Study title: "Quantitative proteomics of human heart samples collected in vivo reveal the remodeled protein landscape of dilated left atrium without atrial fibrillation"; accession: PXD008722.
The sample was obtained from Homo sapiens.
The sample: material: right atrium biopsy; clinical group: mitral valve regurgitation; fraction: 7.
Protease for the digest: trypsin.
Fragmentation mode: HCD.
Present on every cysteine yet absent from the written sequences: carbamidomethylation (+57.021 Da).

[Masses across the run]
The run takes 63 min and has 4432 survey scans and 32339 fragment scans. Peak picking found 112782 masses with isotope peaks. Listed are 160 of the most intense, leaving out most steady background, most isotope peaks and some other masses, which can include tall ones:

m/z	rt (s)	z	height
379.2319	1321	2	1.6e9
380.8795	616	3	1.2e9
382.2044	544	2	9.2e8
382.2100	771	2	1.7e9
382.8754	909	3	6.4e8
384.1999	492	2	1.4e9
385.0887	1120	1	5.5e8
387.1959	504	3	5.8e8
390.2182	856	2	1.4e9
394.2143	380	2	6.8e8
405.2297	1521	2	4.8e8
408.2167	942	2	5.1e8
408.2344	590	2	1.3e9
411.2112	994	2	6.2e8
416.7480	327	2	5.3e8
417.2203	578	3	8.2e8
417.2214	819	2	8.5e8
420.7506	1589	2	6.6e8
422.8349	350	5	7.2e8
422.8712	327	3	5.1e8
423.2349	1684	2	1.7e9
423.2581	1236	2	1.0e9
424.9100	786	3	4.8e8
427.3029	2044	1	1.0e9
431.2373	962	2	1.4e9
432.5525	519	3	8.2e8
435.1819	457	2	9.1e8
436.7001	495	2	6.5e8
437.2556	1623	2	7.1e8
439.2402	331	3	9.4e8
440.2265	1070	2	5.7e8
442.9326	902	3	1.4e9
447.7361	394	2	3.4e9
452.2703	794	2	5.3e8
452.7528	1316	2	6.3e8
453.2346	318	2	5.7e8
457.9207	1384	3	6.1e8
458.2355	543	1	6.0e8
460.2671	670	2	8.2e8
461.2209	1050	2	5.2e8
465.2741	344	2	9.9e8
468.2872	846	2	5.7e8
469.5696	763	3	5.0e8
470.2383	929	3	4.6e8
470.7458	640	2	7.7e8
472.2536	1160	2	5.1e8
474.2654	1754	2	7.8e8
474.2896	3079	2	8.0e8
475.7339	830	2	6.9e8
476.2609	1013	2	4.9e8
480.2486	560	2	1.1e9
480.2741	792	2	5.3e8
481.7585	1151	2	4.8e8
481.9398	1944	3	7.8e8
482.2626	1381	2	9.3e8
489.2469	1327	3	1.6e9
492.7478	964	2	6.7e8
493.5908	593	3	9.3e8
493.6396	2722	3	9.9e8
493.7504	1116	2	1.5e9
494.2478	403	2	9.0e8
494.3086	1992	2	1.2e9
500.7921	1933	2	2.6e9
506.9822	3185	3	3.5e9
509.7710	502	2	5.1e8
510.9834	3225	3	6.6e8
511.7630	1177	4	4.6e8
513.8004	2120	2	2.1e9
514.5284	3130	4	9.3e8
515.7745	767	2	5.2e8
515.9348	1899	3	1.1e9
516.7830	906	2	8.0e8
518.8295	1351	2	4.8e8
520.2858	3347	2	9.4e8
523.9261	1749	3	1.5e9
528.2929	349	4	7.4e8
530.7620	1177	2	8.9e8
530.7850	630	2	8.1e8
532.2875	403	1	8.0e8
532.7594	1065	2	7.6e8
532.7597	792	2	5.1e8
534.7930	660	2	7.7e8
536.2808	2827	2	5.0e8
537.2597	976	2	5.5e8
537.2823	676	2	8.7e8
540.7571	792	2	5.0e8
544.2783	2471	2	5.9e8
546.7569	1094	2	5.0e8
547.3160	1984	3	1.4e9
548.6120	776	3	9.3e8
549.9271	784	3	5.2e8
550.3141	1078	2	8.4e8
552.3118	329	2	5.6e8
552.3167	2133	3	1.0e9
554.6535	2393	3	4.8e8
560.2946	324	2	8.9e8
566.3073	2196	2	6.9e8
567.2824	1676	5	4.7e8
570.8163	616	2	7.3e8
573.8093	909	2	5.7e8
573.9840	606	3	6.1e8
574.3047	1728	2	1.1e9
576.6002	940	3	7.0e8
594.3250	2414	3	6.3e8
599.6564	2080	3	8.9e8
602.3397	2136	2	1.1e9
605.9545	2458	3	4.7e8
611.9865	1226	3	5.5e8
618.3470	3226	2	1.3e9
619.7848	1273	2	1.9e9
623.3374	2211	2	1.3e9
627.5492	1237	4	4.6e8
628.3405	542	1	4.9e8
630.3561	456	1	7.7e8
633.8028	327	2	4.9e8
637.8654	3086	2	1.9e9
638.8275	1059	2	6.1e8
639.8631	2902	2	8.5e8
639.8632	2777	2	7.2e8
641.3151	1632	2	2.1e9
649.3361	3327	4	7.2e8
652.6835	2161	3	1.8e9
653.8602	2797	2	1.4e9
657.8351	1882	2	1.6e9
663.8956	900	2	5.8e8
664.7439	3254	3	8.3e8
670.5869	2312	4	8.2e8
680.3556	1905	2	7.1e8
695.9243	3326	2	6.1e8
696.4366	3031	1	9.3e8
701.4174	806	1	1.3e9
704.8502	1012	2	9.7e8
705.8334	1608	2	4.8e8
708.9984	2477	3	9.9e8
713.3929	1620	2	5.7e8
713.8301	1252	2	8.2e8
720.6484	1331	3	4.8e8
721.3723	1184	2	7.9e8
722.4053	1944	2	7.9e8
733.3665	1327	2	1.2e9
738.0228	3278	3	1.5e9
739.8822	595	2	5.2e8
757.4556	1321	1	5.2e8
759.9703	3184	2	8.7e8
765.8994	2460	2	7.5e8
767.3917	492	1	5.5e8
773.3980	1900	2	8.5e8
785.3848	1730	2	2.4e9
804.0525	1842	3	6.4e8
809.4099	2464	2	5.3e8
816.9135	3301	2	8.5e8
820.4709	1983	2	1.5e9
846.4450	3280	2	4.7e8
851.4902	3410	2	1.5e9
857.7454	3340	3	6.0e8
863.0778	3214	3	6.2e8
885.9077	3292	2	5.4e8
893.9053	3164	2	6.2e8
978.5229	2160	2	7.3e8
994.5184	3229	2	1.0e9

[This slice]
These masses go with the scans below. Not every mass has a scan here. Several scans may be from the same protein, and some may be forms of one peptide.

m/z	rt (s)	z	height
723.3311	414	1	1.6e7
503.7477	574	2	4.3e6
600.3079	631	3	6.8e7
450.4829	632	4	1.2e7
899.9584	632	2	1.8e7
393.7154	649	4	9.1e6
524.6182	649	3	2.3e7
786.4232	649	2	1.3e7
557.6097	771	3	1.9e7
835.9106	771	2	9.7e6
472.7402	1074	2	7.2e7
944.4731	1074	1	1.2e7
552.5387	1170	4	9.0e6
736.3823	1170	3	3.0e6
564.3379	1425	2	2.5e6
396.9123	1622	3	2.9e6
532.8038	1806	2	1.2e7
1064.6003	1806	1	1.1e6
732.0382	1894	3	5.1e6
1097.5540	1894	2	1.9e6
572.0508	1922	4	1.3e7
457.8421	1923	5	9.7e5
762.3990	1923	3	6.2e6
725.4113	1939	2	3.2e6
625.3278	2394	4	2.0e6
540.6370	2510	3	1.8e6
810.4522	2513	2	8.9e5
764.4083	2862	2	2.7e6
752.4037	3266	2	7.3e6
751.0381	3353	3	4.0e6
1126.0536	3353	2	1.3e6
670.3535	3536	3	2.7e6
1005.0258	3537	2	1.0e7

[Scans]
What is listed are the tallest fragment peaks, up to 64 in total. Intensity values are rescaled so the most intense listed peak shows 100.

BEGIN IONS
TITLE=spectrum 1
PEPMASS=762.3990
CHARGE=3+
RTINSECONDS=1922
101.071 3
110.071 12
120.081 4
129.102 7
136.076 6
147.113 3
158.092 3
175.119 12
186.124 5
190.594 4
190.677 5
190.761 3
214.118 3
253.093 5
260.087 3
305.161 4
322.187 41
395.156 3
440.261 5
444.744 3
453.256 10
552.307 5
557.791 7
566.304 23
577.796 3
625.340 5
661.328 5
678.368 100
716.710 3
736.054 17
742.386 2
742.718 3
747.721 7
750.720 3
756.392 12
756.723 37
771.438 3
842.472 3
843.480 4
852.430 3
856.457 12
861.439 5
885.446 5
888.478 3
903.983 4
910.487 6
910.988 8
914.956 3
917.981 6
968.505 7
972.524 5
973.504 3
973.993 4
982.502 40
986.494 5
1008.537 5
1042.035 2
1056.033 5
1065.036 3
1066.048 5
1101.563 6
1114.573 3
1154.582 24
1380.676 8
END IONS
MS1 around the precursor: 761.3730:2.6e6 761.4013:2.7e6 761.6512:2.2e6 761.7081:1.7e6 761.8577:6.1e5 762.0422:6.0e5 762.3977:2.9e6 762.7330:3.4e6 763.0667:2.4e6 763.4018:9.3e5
First choice: HDGRLVARPEPATGYTLEFR
Confidence: 99%
Matched peaks:
- 175.119: y1
- 322.187: y2
- 885.446: y7
- 986.494: y8
- 1154.582: y10
- 577.796: y10^2+
- 1380.676: y12
- 910.487: y16^2+
- 716.710: y19^3+
- 253.093: b2
- 678.368: b6
- 453.256: b8^2+
- 566.304: b10^2+
- 861.439: b16^2+
- 917.981: b17^2+
- 982.502: b18^2+
- 1056.033: b19^2+
- 158.092: y1-NH3
- 305.161: y2-NH3
- 1008.537: y18-NH3^2+
- 1066.048: y19-NH3^2+
- 888.478: b8-NH3
- 444.744: b8-NH3^2+
- 1114.573: b10-NH3
- 557.791: b10-NH3^2+
- 852.430: b16-H2O^2+
- 973.504: b18-H2O^2+
- 973.993: b18-NH3^2+
- 756.392: precursor-H2O^3+
- 756.723: precursor-NH3^3+
- 110.071: imm. H
- 120.081: imm. F
- 136.076: imm. Y
- 910.988: y16^2+ M+1

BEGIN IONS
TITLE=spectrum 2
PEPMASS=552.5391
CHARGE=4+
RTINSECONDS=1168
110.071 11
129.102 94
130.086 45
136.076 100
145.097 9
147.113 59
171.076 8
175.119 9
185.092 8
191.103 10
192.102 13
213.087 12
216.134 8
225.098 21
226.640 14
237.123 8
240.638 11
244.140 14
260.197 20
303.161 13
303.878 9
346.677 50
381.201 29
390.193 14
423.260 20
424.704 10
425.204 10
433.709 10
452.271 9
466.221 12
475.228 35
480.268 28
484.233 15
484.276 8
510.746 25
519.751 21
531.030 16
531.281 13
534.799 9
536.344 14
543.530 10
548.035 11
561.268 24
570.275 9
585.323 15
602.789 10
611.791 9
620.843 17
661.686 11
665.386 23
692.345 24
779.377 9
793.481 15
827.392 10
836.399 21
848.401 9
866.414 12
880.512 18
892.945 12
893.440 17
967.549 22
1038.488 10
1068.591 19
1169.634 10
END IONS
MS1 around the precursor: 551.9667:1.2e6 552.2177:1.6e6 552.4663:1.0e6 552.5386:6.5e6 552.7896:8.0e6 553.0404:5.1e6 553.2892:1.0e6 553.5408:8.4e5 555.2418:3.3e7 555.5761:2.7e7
First choice: SHRVPDSSTATTSSKEIYLK
Confidence: 99%
Matched peaks:
- 147.113: y1
- 260.197: y2
- 423.260: y3
- 536.344: y4
- 665.386: y5
- 793.481: y6
- 880.512: y7
- 967.549: y8
- 484.276: y8^2+
- 1068.591: y9
- 534.799: y9^2+
- 1169.634: y10
- 585.323: y10^2+
- 620.843: y11^2+
- 661.686: y18^3+
- 225.098: b2
- 381.201: b3
- 191.103: b3^2+
- 480.268: b4
- 240.638: b4^2+
- 692.345: b6
- 346.677: b6^2+
- 779.377: b7
- 390.193: b7^2+
- 866.414: b8
- 433.709: b8^2+
- 484.233: b9^2+
- 1038.488: b10
- 519.751: b10^2+
- 570.275: b11^2+
- 836.399: b16^2+
- 892.945: b17^2+
- 129.102: y1-H2O
- 130.086: y1-NH3
- 848.401: b8-H2O
- 424.704: b8-H2O^2+
- 475.228: b9-H2O^2+
- 510.746: b10-H2O^2+
- 561.268: b11-H2O^2+
- 611.791: b12-H2O^2+
- 827.392: b16-H2O^2+
- 452.271: a4
- 548.035: precursor-H2O^4+
- 185.092: internal PD-CO
- 213.087: internal PD
- 216.134: internal SK
- 110.071: imm. H
- 136.076: imm. Y
- 425.204: b8-H2O^2+ M+1
- 893.440: b17^2+ M+1

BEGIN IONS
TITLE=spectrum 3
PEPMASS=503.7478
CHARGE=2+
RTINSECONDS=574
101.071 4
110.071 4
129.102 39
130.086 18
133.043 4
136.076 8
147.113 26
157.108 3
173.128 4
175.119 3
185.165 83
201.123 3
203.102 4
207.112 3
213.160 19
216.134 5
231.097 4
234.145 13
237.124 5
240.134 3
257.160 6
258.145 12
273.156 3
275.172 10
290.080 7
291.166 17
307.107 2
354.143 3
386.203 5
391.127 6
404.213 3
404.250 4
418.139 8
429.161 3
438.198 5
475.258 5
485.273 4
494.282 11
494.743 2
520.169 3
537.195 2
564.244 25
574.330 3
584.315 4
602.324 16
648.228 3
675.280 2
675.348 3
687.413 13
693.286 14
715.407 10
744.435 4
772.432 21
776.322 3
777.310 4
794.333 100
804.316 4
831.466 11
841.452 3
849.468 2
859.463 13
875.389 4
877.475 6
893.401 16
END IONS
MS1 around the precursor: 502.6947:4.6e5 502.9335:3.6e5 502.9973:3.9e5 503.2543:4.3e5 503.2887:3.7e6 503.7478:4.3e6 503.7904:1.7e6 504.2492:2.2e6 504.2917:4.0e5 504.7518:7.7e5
First choice: LVTECEQK
Confidence: 99%
Matched peaks:
- 147.113: y1
- 275.172: y2
- 404.213: y3
- 564.244: y4
- 693.286: y5
- 794.333: y6
- 893.401: y7
- 213.160: b2
- 129.102: y1-H2O
- 130.086: y1-NH3
- 257.160: y2-H2O
- 258.145: y2-NH3
- 386.203: y3-H2O
- 675.280: y5-H2O
- 776.322: y6-H2O
- 777.310: y6-NH3
- 875.389: y7-H2O
- 438.198: y7-H2O^2+
- 185.165: a2
- 494.743: precursor-H2O^2+
- 173.128: internal VT-CO
- 201.123: internal VT
- 203.102: internal TE-CO
- 231.097: internal TE
- 290.080: internal EC
- 391.127: internal TEC
- 418.139: internal CEQ
- 520.169: internal TECE
- 101.071: imm. Q
- 133.043: imm. C(cam)
Probable second peptide in the scan: RLGSSTLGSK (2+), giving y2 234.145, y3 291.166, y4 404.250, b6 602.324, b7 715.407, b8 772.432, y9 849.468, b9 859.463

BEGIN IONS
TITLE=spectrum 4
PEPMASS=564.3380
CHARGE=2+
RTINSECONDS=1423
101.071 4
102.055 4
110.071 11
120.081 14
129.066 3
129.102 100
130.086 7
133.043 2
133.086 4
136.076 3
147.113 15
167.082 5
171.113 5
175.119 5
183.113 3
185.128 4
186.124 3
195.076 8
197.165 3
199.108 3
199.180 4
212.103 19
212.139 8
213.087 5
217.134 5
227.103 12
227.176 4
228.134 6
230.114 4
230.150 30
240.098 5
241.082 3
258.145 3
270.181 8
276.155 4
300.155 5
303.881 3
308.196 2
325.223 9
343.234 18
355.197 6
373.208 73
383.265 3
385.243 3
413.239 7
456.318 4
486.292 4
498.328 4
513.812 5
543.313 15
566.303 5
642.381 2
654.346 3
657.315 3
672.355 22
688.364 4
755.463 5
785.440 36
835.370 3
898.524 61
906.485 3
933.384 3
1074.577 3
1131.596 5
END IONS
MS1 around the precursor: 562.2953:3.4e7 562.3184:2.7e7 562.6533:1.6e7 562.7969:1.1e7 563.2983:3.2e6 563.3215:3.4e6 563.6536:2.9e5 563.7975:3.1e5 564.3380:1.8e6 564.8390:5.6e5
First choice: TKLIEGLPEK
Confidence: 99%
Matched peaks:
- 147.113: y1
- 276.155: y2
- 373.208: y3
- 486.292: y4
- 543.313: y5
- 672.355: y6
- 785.440: y7
- 898.524: y8
- 513.812: y9^2+
- 230.150: b2
- 343.234: b3
- 456.318: b4
- 642.381: b6
- 755.463: b7
- 129.102: y1-H2O
- 130.086: y1-NH3
- 258.145: y2-H2O
- 355.197: y3-H2O
- 654.346: y6-H2O
- 212.139: b2-H2O
- 325.223: b3-H2O
- 171.113: internal GL
- 199.108: internal PE-CO
- 199.180: internal LI-CO
- 227.103: internal PE
- 227.176: internal LI
- 300.155: internal IEG
- 413.239: internal LIEG
- 102.055: imm. E

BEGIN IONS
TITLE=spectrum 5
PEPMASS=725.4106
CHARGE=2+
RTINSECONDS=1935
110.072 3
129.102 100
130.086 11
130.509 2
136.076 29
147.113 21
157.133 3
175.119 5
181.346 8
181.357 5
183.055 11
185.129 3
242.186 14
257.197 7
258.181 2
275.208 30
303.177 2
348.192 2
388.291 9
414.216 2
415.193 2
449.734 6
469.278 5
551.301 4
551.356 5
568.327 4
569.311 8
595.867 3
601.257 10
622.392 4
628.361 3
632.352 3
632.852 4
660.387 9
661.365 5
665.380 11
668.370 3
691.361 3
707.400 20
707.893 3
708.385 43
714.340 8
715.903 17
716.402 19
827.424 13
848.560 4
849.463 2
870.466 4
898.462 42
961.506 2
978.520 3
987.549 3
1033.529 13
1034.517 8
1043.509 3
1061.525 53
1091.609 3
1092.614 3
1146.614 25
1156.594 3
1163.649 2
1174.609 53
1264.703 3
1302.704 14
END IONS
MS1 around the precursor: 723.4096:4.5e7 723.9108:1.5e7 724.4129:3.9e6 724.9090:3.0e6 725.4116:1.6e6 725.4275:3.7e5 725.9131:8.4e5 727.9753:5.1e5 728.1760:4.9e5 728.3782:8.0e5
First choice: EERADLIAYLKK at M+1
Confidence: 99%
Matched peaks:
- 147.113: y1
- 275.208: y2
- 388.291: y3
- 551.356: y4
- 622.392: y5
- 848.560: y7
- 595.867: y10^2+
- 660.387: y11^2+
- 415.193: b3
- 601.257: b5
- 714.340: b6
- 827.424: b7
- 414.216: b7^2+
- 898.462: b8
- 449.734: b8^2+
- 1061.525: b9
- 1174.609: b10
- 1302.704: b11
- 129.102: y1-H2O
- 130.086: y1-NH3
- 257.197: y2-H2O
- 258.181: y2-NH3
- 1043.509: b9-H2O
- 1156.594: b10-H2O
- 870.466: a8
- 1033.529: a9
- 1146.614: a10
- 715.903: precursor-H2O^2+
- 716.402: precursor-NH3^2+
- 157.133: internal IA-CO
- 185.129: internal IA
- 242.186: internal LK
- 348.192: internal IAY
- 136.076: imm. Y

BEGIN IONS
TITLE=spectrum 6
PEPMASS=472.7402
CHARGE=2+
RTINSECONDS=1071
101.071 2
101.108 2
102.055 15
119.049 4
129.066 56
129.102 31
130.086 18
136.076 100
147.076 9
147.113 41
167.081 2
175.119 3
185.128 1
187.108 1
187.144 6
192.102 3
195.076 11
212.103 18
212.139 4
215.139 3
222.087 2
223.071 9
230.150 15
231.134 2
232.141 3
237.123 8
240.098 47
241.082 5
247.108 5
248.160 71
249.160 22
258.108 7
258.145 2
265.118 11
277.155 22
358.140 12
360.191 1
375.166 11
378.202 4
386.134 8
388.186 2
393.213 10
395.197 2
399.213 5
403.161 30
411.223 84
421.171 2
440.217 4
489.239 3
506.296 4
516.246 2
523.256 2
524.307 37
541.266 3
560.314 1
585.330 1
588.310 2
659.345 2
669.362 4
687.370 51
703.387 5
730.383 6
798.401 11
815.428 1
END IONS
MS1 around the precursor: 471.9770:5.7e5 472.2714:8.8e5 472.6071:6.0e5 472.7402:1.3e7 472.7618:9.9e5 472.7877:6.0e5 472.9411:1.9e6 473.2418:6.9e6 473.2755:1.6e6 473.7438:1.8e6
First choice: EQYLYTK
Confidence: 99%
Matched peaks:
- 147.113: y1
- 248.160: y2
- 411.223: y3
- 524.307: y4
- 687.370: y5
- 815.428: y6
- 258.108: b2
- 421.171: b3
- 129.102: y1-H2O
- 130.086: y1-NH3
- 230.150: y2-H2O
- 231.134: y2-NH3
- 393.213: y3-H2O
- 506.296: y4-H2O
- 669.362: y5-H2O
- 798.401: y6-NH3
- 399.213: y6-H2O^2+
- 240.098: b2-H2O
- 241.082: b2-NH3
- 403.161: b3-H2O
- 516.246: b4-H2O
- 102.055: a1
- 237.123: internal YT-CO
- 247.108: internal YT-H2O
- 249.160: internal YL-CO
- 265.118: internal YT
- 277.155: internal YL
- 360.191: internal LYT-H2O
- 378.202: internal LYT
- 440.217: internal YLY
- 541.266: internal YLYT
- 101.071: imm. Q
- 101.108: imm. K
- 136.076: imm. Y

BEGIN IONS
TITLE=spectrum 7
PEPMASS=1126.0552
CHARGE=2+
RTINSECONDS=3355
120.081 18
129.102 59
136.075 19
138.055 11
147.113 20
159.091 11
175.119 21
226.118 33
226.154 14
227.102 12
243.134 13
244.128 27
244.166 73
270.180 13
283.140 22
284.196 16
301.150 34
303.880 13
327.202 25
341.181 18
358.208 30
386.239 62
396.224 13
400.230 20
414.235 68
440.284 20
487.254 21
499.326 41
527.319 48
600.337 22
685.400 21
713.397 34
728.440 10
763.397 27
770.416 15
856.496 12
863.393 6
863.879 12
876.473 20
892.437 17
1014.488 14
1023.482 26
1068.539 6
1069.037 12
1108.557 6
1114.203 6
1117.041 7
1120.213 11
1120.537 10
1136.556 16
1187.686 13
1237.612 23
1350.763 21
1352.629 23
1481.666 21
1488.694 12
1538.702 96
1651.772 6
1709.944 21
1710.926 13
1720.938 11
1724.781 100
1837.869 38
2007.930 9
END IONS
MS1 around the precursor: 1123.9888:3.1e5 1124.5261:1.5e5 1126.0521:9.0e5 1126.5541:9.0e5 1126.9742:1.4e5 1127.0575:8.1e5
First choice: N(+0.98)KGIIWGEDTLMEYLENPK
Confidence: 99%
Matched peaks:
- 147.113: y1
- 244.166: y2
- 358.208: y3
- 487.254: y4
- 600.337: y5
- 763.397: y6
- 892.437: y7
- 1023.482: y8
- 1136.556: y9
- 1237.612: y10
- 1352.629: y11
- 1481.666: y12
- 1538.702: y13
- 1724.781: y14
- 1837.869: y15
- 1068.539: y18^2+
- 244.128: b2
- 301.150: b3
- 414.235: b4
- 527.319: b5
- 713.397: b6
- 770.416: b7
- 1014.488: b9
- 1488.694: b13
- 1651.772: b14
- 2007.930: b17
- 129.102: y1-H2O
- 226.154: y2-H2O
- 341.181: y3-NH3
- 226.118: b2-H2O
- 227.102: b2-NH3
- 283.140: b3-H2O
- 396.224: b4-H2O
- 386.239: a4
- 499.326: a5
- 685.400: a6
- 1117.041: precursor-H2O^2+
- 243.134: internal LE
- 284.196: internal GII
- 136.075: imm. Y
- 159.091: imm. W
- 1069.037: y18^2+ M+1

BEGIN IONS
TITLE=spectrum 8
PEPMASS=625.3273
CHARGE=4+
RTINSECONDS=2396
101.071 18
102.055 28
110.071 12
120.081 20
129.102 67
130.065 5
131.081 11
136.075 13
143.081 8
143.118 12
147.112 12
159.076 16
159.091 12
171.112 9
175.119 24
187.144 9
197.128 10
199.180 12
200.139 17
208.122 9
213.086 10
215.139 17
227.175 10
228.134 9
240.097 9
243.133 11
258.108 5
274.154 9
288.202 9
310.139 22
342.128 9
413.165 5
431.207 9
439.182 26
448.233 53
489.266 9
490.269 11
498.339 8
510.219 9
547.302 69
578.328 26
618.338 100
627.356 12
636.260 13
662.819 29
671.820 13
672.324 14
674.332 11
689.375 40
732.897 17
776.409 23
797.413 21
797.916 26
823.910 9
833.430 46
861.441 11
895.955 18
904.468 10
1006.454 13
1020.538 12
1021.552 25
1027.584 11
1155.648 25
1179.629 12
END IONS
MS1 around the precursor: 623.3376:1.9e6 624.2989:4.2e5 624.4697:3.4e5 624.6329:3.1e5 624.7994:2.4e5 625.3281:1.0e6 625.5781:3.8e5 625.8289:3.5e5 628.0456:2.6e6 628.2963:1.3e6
First choice: KKQIWTLEQPPDEAGSAAVCLR at M+1
Confidence: 99%
Matched peaks:
- 175.119: y1
- 288.202: y2
- 448.233: y3
- 547.302: y4
- 274.154: y4^2+
- 618.338: y5
- 689.375: y6
- 776.409: y7
- 833.430: y8
- 904.468: y9
- 671.820: y13^2+
- 129.102: b2^2+
- 498.339: b4
- 1027.584: b8
- 1155.648: b9
- 578.328: b9^2+
- 732.897: b12^2+
- 797.413: b13^2+
- 861.441: b15^2+
- 431.207: y3-NH3
- 662.819: y13-H2O^2+
- 895.955: b16-H2O^2+
- 131.081: internal SA-CO
- 143.081: internal AA
- 143.118: internal AV-CO
- 159.076: internal SA
- 171.112: internal AV
- 187.144: internal TL-CO
- 197.128: internal TL-H2O
- 213.086: internal PD
- 215.139: internal TL
- 240.097: internal EQ-H2O
- 243.133: internal LE
- 258.108: internal EQ
- 310.139: internal PPD
- 342.128: internal PDE
- 413.165: internal PDEA
- 439.182: internal PPDE
- 510.219: internal PPDEA
- 101.071: imm. Q
- 102.055: imm. E
- 159.091: imm. W
- 672.324: y13^2+ M+1
- 797.916: b13^2+ M+1

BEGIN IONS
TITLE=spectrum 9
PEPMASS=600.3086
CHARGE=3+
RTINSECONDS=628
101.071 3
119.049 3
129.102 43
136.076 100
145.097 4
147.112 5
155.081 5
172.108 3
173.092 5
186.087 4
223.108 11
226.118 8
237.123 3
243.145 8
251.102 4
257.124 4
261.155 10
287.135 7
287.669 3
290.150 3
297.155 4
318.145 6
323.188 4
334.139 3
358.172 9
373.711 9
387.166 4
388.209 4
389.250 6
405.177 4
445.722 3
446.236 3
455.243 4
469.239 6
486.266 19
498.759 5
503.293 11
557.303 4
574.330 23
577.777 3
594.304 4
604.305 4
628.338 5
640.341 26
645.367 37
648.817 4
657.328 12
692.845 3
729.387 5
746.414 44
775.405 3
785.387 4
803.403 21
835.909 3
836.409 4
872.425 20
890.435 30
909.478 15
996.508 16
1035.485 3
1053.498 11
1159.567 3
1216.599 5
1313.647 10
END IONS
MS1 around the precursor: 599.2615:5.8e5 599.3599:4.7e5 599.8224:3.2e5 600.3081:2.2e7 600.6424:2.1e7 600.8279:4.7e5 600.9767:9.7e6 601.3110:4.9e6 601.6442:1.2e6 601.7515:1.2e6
First choice: KTGQAPGYSYTAANKNK
Confidence: 99%
Matched peaks:
- 147.112: y1
- 261.155: y2
- 389.250: y3
- 503.293: y4
- 574.330: y5
- 287.669: y5^2+
- 645.367: y6
- 323.188: y6^2+
- 746.414: y7
- 373.711: y7^2+
- 909.478: y8
- 455.243: y8^2+
- 996.508: y9
- 498.759: y9^2+
- 1159.567: y10
- 1216.599: y11
- 1313.647: y12
- 657.328: y12^2+
- 692.845: y13^2+
- 785.387: y15^2+
- 835.909: y16^2+
- 486.266: b5
- 640.341: b7
- 803.403: b8
- 890.435: b9
- 445.722: b9^2+
- 1053.498: b10
- 577.777: b11^2+
- 648.817: b13^2+
- 129.102: y1-H2O
- 243.145: y2-H2O
- 557.303: y5-NH3
- 628.338: y6-NH3
- 729.387: y7-NH3
- 446.236: y8-H2O^2+
- 469.239: b5-NH3
- 872.425: b9-H2O
- 1035.485: b10-H2O
- 775.405: a8
- 594.304: precursor-H2O^3+
- 145.097: internal TA-CO
- 155.081: internal PG
- 173.092: internal TA
- 186.087: internal GQ
- 223.108: internal YS-CO
- 226.118: internal APG
- 251.102: internal YS
- 257.124: internal GQA
- 287.135: internal TGQ
- 297.155: internal QAP
- 318.145: internal PGY
- 358.172: internal TGQA
- 405.177: internal PGYS
- 101.071: imm. Q
- 136.076: imm. Y
- 836.409: y16^2+ M+1

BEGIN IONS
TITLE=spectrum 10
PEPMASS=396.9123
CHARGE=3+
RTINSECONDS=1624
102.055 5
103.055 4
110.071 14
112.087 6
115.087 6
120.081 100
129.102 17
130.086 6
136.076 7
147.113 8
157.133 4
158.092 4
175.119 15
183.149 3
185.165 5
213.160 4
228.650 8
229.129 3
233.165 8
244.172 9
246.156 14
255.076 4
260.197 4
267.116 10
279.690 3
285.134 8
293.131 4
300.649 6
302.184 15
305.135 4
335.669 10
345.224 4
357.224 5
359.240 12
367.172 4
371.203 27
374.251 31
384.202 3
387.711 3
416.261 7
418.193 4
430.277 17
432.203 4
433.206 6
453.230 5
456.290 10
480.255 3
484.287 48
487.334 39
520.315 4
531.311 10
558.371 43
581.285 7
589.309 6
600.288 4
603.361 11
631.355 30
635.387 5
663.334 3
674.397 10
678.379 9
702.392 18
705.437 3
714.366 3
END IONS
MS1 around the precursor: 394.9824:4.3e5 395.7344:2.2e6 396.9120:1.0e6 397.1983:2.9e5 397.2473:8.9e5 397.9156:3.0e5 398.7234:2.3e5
First choice: VRDLFALARK
Confidence: 99%
Matched peaks:
- 147.113: y1
- 374.251: y3
- 487.334: y4
- 244.172: y4^2+
- 558.371: y5
- 279.690: y5^2+
- 705.437: y6
- 371.203: b3
- 484.287: b4
- 631.355: b5
- 702.392: b6
- 129.102: y1-H2O
- 130.086: y1-NH3
- 357.224: y3-NH3
- 120.081: b2-NH3^2+
- 456.290: a4
- 603.361: a5
- 674.397: a6
- 112.087: imm. R-NH3

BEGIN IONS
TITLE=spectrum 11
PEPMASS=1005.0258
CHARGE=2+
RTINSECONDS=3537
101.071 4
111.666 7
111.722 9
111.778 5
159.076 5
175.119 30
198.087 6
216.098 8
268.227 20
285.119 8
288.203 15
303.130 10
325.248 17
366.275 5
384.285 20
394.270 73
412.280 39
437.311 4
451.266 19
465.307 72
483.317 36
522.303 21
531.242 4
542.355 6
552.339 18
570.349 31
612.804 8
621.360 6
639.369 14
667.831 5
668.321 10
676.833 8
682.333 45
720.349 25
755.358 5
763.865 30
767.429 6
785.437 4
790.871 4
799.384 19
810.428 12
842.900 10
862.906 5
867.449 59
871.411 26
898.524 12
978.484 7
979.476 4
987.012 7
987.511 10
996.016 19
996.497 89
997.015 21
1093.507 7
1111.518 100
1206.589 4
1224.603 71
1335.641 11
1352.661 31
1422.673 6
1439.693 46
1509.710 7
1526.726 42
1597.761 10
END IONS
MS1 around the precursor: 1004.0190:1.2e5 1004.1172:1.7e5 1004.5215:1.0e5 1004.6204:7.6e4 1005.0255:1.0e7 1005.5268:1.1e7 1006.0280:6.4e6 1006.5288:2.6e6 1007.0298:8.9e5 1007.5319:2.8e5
First choice: (+210.20)-GGSASSQLDEGKCAYIR
Confidence: 90%
Matched peaks:
- 175.119: y1
- 288.203: y2
- 451.266: y3
- 522.303: y4
- 682.333: y5
- 810.428: y6
- 867.449: y7
- 996.497: y8
- 1111.518: y9
- 1224.603: y10
- 612.804: y10^2+
- 1352.661: y11
- 676.833: y11^2+
- 1439.693: y12
- 720.349: y12^2+
- 1526.726: y13
- 763.865: y13^2+
- 1597.761: y14
- 799.384: y14^2+
- 842.900: y15^2+
- 871.411: y16^2+
- 268.227: b1
- 325.248: b2
- 412.280: b3
- 483.317: b4
- 570.349: b5
- 785.437: b7
- 898.524: b8
- 978.484: y8-H2O
- 1093.507: y9-H2O
- 1206.589: y10-H2O
- 1335.641: y11-NH3
- 667.831: y11-H2O^2+
- 668.321: y11-NH3^2+
- 1422.673: y12-NH3
- 1509.710: y13-NH3
- 755.358: y13-NH3^2+
- 790.871: y14-NH3^2+
- 394.270: b3-H2O
- 465.307: b4-H2O
- 552.339: b5-H2O
- 639.369: b6-H2O
- 767.429: b7-H2O
- 384.285: a3
- 542.355: a5
- 996.016: precursor-H2O^2+
- 159.076: internal SA
- 198.087: internal SQ-H2O
- 216.098: internal SQ
- 285.119: internal SSQ-H2O
- 303.130: internal SSQ
- 101.071: imm. Q

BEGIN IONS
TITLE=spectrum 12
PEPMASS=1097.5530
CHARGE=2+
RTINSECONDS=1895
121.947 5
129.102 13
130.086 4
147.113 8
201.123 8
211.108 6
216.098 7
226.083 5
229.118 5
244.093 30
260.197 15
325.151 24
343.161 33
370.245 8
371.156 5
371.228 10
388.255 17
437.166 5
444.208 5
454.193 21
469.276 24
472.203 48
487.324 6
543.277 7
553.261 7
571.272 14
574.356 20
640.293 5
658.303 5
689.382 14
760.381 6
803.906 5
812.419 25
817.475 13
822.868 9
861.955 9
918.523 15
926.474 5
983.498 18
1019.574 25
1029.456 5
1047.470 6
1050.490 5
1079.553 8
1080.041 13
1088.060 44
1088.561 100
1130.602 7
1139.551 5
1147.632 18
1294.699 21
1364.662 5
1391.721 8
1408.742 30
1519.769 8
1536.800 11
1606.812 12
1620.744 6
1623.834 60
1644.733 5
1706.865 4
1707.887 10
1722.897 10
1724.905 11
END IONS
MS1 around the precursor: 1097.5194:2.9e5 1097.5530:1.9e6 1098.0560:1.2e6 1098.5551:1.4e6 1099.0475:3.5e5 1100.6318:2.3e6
First choice: EVNEVSQNFQTTKDSVQLK
Confidence: 99%
Matched peaks:
- 147.113: y1
- 260.197: y2
- 388.255: y3
- 487.324: y4
- 574.356: y5
- 689.382: y6
- 817.475: y7
- 918.523: y8
- 1019.574: y9
- 1147.632: y10
- 1294.699: y11
- 1408.742: y12
- 1536.800: y13
- 1623.834: y14
- 812.419: y14^2+
- 1722.897: y15
- 861.955: y15^2+
- 926.474: y16^2+
- 983.498: y17^2+
- 229.118: b2
- 343.161: b3
- 472.203: b4
- 571.272: b5
- 658.303: b6
- 1047.470: b9
- 1620.744: b14
- 129.102: y1-H2O
- 130.086: y1-NH3
- 370.245: y3-H2O
- 371.228: y3-NH3
- 1130.602: y10-NH3
- 1391.721: y12-NH3
- 1519.769: y13-NH3
- 1606.812: y14-NH3
- 803.906: y14-NH3^2+
- 211.108: b2-H2O
- 325.151: b3-H2O
- 454.193: b4-H2O
- 553.261: b5-H2O
- 640.293: b6-H2O
- 1029.456: b9-H2O
- 201.123: a2
- 444.208: a4
- 543.277: a5
- 216.098: internal SQ
- 226.083: internal NE-H2O
- 244.093: internal NE

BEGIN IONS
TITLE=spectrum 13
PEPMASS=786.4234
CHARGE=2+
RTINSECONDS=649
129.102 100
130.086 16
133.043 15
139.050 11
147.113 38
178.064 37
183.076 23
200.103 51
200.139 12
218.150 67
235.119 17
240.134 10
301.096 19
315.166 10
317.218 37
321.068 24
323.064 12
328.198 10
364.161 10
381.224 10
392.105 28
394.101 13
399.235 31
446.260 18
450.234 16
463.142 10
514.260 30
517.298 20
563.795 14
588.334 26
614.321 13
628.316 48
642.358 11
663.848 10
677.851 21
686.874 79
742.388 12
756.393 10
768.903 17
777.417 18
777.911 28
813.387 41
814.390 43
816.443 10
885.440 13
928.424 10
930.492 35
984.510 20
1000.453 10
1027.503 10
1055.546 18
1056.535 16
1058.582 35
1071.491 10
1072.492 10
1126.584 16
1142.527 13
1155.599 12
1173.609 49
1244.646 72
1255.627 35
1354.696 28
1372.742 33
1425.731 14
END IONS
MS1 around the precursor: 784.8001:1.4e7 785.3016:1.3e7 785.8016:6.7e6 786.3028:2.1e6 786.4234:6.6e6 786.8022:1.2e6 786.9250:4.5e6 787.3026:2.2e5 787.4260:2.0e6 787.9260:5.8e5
First choice: AQKADKNEVAAEVAK
Confidence: 99%
Matched peaks:
- 147.113: y1
- 218.150: y2
- 317.218: y3
- 446.260: y4
- 517.298: y5
- 588.334: y6
- 816.443: y8
- 930.492: y9
- 1058.582: y10
- 1173.609: y11
- 1244.646: y12
- 1372.742: y13
- 686.874: y13^2+
- 200.103: b2
- 328.198: b3
- 399.235: b4
- 514.260: b5
- 642.358: b6
- 756.393: b7
- 885.440: b8
- 984.510: b9
- 1055.546: b10
- 1126.584: b11
- 563.795: b11^2+
- 1255.627: b12
- 628.316: b12^2+
- 1354.696: b13
- 677.851: b13^2+
- 1425.731: b14
- 129.102: y1-H2O
- 130.086: y1-NH3
- 200.139: y2-H2O
- 1155.599: y11-H2O
- 742.388: y14-NH3^2+
- 183.076: b2-NH3
- 381.224: b4-H2O
- 777.417: precursor-H2O^2+
- 777.911: precursor-NH3^2+
- 315.166: internal KAD

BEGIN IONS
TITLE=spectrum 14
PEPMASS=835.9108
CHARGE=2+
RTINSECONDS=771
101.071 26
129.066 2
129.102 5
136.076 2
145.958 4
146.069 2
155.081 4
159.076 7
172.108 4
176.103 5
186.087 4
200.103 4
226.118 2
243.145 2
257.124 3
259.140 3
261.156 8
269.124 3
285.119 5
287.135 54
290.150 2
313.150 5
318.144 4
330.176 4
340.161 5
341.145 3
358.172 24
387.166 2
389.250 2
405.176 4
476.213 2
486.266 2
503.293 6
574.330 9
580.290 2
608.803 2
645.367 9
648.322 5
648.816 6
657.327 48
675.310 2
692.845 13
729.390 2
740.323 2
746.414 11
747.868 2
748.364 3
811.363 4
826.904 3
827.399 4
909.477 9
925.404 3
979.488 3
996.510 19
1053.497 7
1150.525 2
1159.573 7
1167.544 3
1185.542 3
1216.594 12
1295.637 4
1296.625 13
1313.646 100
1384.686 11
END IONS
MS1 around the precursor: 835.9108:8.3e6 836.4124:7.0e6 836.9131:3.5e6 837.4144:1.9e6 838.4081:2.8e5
Compared with scan 9, the neutral mass is about 128.10 Da lighter. The peaks in common include scan 9's y7, y8, y9, y10, y11, y12, y12^2+ and y13^2+. Shifted by that mass: that scan's b5 to 358.172 (b4 here), b8 to 675.310 (b7 here), b10 to 925.404 (b9 here).
First choice: TGQAPGYSYTAANKNK
Confidence: 99%
Matched peaks:
- 261.156: y2
- 389.250: y3
- 503.293: y4
- 574.330: y5
- 645.367: y6
- 746.414: y7
- 909.477: y8
- 996.510: y9
- 1159.573: y10
- 580.290: y10^2+
- 1216.594: y11
- 608.803: y11^2+
- 1313.646: y12
- 657.327: y12^2+
- 1384.686: y13
- 692.845: y13^2+
- 159.076: b2
- 287.135: b3
- 358.172: b4
- 675.310: b7
- 925.404: b9
- 129.102: y1-H2O
- 243.145: y2-H2O
- 486.266: y4-NH3
- 729.390: y7-NH3
- 979.488: y9-NH3
- 1295.637: y12-H2O
- 1296.625: y12-NH3
- 648.322: y12-H2O^2+
- 648.816: y12-NH3^2+
- 747.868: y14-H2O^2+
- 748.364: y14-NH3^2+
- 269.124: b3-H2O
- 340.161: b4-H2O
- 341.145: b4-NH3
- 1150.525: b12-H2O
- 259.140: a3
- 330.176: a4
- 826.904: precursor-H2O^2+
- 827.399: precursor-NH3^2+
- 155.081: internal PG
- 172.108: internal QA-CO
- 186.087: internal GQ
- 200.103: internal QA
- 226.118: internal APG
- 257.124: internal GQA
- 318.144: internal PGY
- 405.176: internal PGYS
- 101.071: imm. Q
- 136.076: imm. Y

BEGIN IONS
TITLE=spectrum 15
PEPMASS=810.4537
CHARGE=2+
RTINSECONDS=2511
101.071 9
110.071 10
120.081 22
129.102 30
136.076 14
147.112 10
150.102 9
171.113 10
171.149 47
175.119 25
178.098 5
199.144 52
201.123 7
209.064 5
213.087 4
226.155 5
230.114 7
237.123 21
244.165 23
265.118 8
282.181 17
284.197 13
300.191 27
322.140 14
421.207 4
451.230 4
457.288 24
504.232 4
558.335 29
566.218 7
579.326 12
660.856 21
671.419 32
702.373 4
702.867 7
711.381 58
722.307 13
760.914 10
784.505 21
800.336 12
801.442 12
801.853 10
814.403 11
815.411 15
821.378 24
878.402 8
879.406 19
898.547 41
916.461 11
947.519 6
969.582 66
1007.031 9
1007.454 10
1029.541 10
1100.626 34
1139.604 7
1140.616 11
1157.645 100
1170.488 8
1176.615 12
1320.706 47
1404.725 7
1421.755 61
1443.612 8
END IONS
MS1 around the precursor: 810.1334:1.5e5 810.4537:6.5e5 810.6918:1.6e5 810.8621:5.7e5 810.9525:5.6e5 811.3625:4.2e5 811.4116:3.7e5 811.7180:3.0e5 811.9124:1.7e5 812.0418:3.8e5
First choice: VVTYGMANLLTGPKR
Confidence: 99%
Matched peaks:
- 175.119: y1
- 457.288: y4
- 558.335: y5
- 671.419: y6
- 784.505: y7
- 898.547: y8
- 969.582: y9
- 1100.626: y10
- 1157.645: y11
- 579.326: y11^2+
- 1320.706: y12
- 660.856: y12^2+
- 1421.755: y13
- 711.381: y13^2+
- 760.914: y14^2+
- 199.144: b2
- 300.191: b3
- 1140.616: y11-NH3
- 1404.725: y13-NH3
- 702.373: y13-H2O^2+
- 702.867: y13-NH3^2+
- 282.181: b3-H2O
- 171.149: a2
- 801.442: precursor-H2O^2+
- 201.123: internal VT
- 226.155: internal PK
- 237.123: internal TY-CO
- 265.118: internal TY
- 322.140: internal TYG
- 421.207: internal VTYG
- 136.076: imm. Y

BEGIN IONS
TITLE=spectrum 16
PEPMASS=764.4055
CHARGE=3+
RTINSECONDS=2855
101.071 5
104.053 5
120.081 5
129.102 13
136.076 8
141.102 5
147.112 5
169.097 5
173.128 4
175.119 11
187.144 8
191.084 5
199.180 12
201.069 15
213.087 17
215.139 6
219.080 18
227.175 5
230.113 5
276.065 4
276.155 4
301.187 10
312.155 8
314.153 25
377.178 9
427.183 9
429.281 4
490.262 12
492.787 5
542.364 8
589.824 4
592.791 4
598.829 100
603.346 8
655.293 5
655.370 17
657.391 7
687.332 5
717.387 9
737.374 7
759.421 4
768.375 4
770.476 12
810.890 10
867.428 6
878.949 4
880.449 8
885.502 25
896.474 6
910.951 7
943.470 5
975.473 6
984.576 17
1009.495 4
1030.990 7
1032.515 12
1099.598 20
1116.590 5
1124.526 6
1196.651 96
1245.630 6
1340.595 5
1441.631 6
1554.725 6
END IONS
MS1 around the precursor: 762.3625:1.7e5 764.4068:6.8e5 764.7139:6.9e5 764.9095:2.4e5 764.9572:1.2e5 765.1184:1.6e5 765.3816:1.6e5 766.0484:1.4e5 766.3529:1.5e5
First choice: ILPAGGKVLTSEDEYNLLSDR at M+1
Confidence: 99%
Matched peaks:
- 175.119: y1
- 377.178: y3
- 490.262: y4
- 603.346: y5
- 717.387: y6
- 880.449: y7
- 1009.495: y8
- 1124.526: y9
- 1340.595: y11
- 1441.631: y12
- 1554.725: y13
- 1032.515: y19^2+
- 227.175: b2
- 910.951: y16-H2O^2+
- 975.473: y18-NH3^2+
- 199.180: a2
- 136.076: imm. Y

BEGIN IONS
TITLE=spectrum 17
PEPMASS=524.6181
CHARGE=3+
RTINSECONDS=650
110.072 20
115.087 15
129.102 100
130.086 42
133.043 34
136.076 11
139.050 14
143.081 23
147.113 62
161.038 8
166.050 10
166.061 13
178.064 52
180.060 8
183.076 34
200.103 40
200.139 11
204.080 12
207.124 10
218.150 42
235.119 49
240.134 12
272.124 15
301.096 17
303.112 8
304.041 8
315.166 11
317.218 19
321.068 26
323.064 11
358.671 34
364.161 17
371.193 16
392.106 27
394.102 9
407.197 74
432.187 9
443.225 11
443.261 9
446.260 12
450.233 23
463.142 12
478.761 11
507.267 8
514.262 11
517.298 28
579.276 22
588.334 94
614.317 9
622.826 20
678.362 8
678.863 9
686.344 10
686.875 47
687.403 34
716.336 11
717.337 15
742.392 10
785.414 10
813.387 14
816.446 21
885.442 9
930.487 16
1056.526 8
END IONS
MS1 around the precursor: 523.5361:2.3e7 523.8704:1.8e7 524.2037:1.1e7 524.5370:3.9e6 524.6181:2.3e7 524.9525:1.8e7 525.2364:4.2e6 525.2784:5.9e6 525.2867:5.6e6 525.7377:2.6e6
Same neutral mass as scan 13, in a different charge state and at about the same time. Recurring here: that scan's y2, y3, y4, y5, y6, y8, y9 and y13^2+.
First choice: AQKADKNEVAAEVAK
Confidence: 99%
Matched peaks:
- 147.113: y1
- 218.150: y2
- 317.218: y3
- 446.260: y4
- 517.298: y5
- 588.334: y6
- 687.403: y7
- 816.446: y8
- 930.487: y9
- 622.826: y12^2+
- 686.875: y13^2+
- 200.103: b2
- 514.262: b5
- 885.442: b8
- 443.225: b8^2+
- 129.102: y1-H2O
- 130.086: y1-NH3
- 200.139: y2-H2O
- 614.317: y12-NH3^2+
- 678.362: y13-NH3^2+
- 742.392: y14-NH3^2+
- 183.076: b2-NH3
- 115.087: internal AA-CO
- 143.081: internal AA
- 272.124: internal AAE
- 315.166: internal KAD
- 371.193: internal EVAA
- 443.261: internal KADK
- 678.863: y13-NH3^2+ M+1

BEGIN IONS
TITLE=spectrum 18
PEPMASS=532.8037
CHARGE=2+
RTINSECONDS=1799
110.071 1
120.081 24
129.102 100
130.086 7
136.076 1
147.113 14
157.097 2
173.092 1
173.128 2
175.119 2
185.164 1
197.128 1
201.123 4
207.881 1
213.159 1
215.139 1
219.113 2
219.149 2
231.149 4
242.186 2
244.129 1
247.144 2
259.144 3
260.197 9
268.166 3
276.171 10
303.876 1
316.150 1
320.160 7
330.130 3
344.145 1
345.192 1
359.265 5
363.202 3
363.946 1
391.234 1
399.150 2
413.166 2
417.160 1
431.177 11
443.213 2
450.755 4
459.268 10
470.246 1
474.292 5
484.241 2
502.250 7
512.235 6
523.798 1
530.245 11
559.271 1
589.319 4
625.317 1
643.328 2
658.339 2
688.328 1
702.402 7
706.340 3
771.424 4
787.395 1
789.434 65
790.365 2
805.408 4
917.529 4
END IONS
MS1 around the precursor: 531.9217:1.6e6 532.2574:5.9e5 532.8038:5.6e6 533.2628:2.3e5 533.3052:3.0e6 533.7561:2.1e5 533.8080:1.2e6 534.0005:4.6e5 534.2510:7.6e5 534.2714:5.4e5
First choice: FKSLDDVIK
Confidence: 99%
Matched peaks:
- 147.113: y1
- 260.197: y2
- 359.265: y3
- 474.292: y4
- 589.319: y5
- 702.402: y6
- 789.434: y7
- 917.529: y8
- 459.268: y8^2+
- 276.171: b2
- 363.202: b3
- 706.340: b6
- 805.408: b7
- 129.102: y1-H2O
- 130.086: y1-NH3
- 242.186: y2-H2O
- 771.424: y7-H2O
- 450.755: y8-NH3^2+
- 259.144: b2-NH3
- 345.192: b3-H2O
- 688.328: b6-H2O
- 787.395: b7-H2O
- 523.798: precursor-H2O^2+
- 173.128: internal SL-CO
- 185.164: internal VI-CO
- 201.123: internal SL
- 213.159: internal VI
- 316.150: internal SLD
- 330.130: internal DDV
- 344.145: internal LDD
- 431.177: internal SLDD
- 443.213: internal LDDV
- 120.081: imm. F

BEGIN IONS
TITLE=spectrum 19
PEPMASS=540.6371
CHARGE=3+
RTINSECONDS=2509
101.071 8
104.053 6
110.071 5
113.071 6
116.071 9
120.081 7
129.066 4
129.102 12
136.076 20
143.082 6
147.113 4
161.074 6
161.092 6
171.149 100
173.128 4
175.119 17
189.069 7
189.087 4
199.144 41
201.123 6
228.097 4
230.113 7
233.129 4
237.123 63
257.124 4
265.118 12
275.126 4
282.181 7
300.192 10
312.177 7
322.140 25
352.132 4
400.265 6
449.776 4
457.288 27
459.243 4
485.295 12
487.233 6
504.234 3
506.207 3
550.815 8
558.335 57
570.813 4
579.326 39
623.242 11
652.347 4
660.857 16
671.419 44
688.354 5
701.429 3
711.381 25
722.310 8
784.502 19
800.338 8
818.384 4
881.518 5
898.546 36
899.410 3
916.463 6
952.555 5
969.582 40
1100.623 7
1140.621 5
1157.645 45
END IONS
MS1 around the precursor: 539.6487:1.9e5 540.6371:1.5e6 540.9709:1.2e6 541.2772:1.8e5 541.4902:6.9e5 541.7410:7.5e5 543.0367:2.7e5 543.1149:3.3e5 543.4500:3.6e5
The same neutral mass as scan 15, at another charge and at about the same time. Recurring here: scan 15's y7, y8, y9, y10, y11, y11^2+, y12^2+ and y13^2+.
First choice: VVTYGMANLLTGPKR
Confidence: 99%
Matched peaks:
- 175.119: y1
- 400.265: y3
- 457.288: y4
- 558.335: y5
- 671.419: y6
- 784.502: y7
- 898.546: y8
- 449.776: y8^2+
- 969.582: y9
- 485.295: y9^2+
- 1100.623: y10
- 550.815: y10^2+
- 1157.645: y11
- 579.326: y11^2+
- 660.857: y12^2+
- 711.381: y13^2+
- 199.144: b2
- 300.192: b3
- 881.518: y8-NH3
- 952.555: y9-NH3
- 1140.621: y11-NH3
- 570.813: y11-NH3^2+
- 652.347: y12-NH3^2+
- 282.181: b3-H2O
- 818.384: b8-H2O
- 171.149: a2
- 161.074: internal GM-CO
- 173.128: internal VT-CO
- 189.069: internal GM
- 201.123: internal VT
- 237.123: internal TY-CO
- 265.118: internal TY
- 322.140: internal TYG
- 352.132: internal YGM
- 104.053: imm. M
- 136.076: imm. Y

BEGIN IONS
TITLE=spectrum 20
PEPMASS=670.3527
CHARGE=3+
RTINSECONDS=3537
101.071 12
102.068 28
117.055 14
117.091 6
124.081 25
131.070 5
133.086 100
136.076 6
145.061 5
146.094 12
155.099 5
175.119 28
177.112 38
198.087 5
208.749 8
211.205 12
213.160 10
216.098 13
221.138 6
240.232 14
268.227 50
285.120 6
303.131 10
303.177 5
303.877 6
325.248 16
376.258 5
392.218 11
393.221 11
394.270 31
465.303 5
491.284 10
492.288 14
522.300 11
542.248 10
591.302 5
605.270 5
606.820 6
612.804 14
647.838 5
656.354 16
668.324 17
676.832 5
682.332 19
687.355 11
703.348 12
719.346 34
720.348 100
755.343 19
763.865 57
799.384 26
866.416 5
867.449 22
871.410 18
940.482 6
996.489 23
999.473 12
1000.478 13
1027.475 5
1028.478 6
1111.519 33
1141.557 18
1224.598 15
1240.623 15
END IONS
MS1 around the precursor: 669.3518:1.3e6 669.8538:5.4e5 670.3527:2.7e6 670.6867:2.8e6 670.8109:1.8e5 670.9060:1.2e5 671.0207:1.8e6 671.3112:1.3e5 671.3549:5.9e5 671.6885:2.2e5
The same neutral mass as scan 11, at another charge and at about the same time. Shared peaks include scan 11's y9, y10, y10^2+, y11^2+, y12^2+, y13^2+, y14^2+ and y16^2+.
First choice: (+210.20)-GGSASSQLDEGKCAYIR
Confidence: 90%
Matched peaks:
- 175.119: y1
- 522.300: y4
- 682.332: y5
- 867.449: y7
- 996.489: y8
- 1111.519: y9
- 1224.598: y10
- 612.804: y10^2+
- 676.832: y11^2+
- 720.348: y12^2+
- 763.865: y13^2+
- 799.384: y14^2+
- 871.410: y16^2+
- 268.227: b1
- 325.248: b2
- 668.324: y11-NH3^2+
- 394.270: b3-H2O
- 465.303: b4-H2O
- 240.232: a1
- 145.061: internal GS
- 198.087: internal SQ-H2O
- 216.098: internal SQ
- 285.120: internal SSQ-H2O
- 303.131: internal SSQ
- 101.071: imm. Q
- 136.076: imm. Y

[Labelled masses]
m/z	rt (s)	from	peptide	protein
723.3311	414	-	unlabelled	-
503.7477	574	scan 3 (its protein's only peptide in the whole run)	LVTECEQK	GABPA (rests on one peptide)
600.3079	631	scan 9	KTGQAPGYSYTAANKNK	CYCS
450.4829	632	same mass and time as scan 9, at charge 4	KTGQAPGYSYTAANKNK	CYCS
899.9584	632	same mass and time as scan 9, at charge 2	KTGQAPGYSYTAANKNK	CYCS
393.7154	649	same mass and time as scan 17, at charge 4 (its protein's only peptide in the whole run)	AQKADKNEVAAEVAK	MARS1 (rests on one peptide)
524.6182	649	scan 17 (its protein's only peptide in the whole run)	AQKADKNEVAAEVAK	MARS1 (rests on one peptide)
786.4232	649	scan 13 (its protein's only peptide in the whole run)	AQKADKNEVAAEVAK	MARS1 (rests on one peptide)
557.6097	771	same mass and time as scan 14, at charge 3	TGQAPGYSYTAANKNK	CYCS
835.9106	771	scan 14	TGQAPGYSYTAANKNK	CYCS
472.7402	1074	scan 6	EQYLYTK	AFG3L2
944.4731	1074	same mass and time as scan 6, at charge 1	EQYLYTK	AFG3L2
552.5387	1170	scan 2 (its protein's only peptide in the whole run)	SHRVPDSSTATTSSKEIYLK	SPHKAP (rests on one peptide)
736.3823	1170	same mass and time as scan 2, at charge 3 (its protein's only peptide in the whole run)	SHRVPDSSTATTSSKEIYLK	SPHKAP (rests on one peptide)
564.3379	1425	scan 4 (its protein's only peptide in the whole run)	TKLIEGLPEK	MRPL37 (rests on one peptide)
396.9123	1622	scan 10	VRDLFALARK	AFG3L2
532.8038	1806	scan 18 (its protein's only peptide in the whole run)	FKSLDDVIK	ALDH1A1 (rests on one peptide)
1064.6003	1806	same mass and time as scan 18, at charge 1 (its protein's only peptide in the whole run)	FKSLDDVIK	ALDH1A1 (rests on one peptide)
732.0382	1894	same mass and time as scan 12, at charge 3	EVNEVSQNFQTTKDSVQLK	NIBAN1
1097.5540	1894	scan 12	EVNEVSQNFQTTKDSVQLK	NIBAN1
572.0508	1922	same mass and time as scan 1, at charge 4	HDGRLVARPEPATGYTLEFR	FSCN1
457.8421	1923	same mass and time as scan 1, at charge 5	HDGRLVARPEPATGYTLEFR	FSCN1
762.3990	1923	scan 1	HDGRLVARPEPATGYTLEFR	FSCN1
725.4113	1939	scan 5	EERADLIAYLKK at M+1	CYCS
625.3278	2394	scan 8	KKQIWTLEQPPDEAGSAAVCLR at M+1	FSCN1
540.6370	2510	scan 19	VVTYGMANLLTGPKR	VAT1
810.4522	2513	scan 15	VVTYGMANLLTGPKR	VAT1
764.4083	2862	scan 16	ILPAGGKVLTSEDEYNLLSDR at M+1	NIBAN1
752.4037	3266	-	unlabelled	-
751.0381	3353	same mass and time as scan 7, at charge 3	N(+0.98)KGIIWGEDTLMEYLENPK	CYCS
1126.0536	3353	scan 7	N(+0.98)KGIIWGEDTLMEYLENPK	CYCS
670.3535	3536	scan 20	(+210.20)-GGSASSQLDEGKCAYIR	NIBAN1
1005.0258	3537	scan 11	(+210.20)-GGSASSQLDEGKCAYIR	NIBAN1

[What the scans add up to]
- Scans 1 and 8: 2 peptides of Fascin (FSCN1, Q16658). These scans cover residues 42-63 and 198-217 of its 493 residues.
- Scans 5, 7, 9 and 14: 4 peptides of Cytochrome c (CYCS, P99999). These scans cover residues 40-73 and 90-101 of its 105 residues.
- Scans 6 and 10: 2 peptides of Mitochondrial inner membrane m-AAA protease component AFG3L2 (AFG3L2, Q9Y4W6). These scans cover residues 389-398 and 612-618 of its 797 residues.
- Scans 11, 12, 16 and 20: 3 peptides of Protein Niban 1 (NIBAN1, Q9BZQ8). These scans cover residues 2-18, 118-138 and 372-390 of its 928 residues.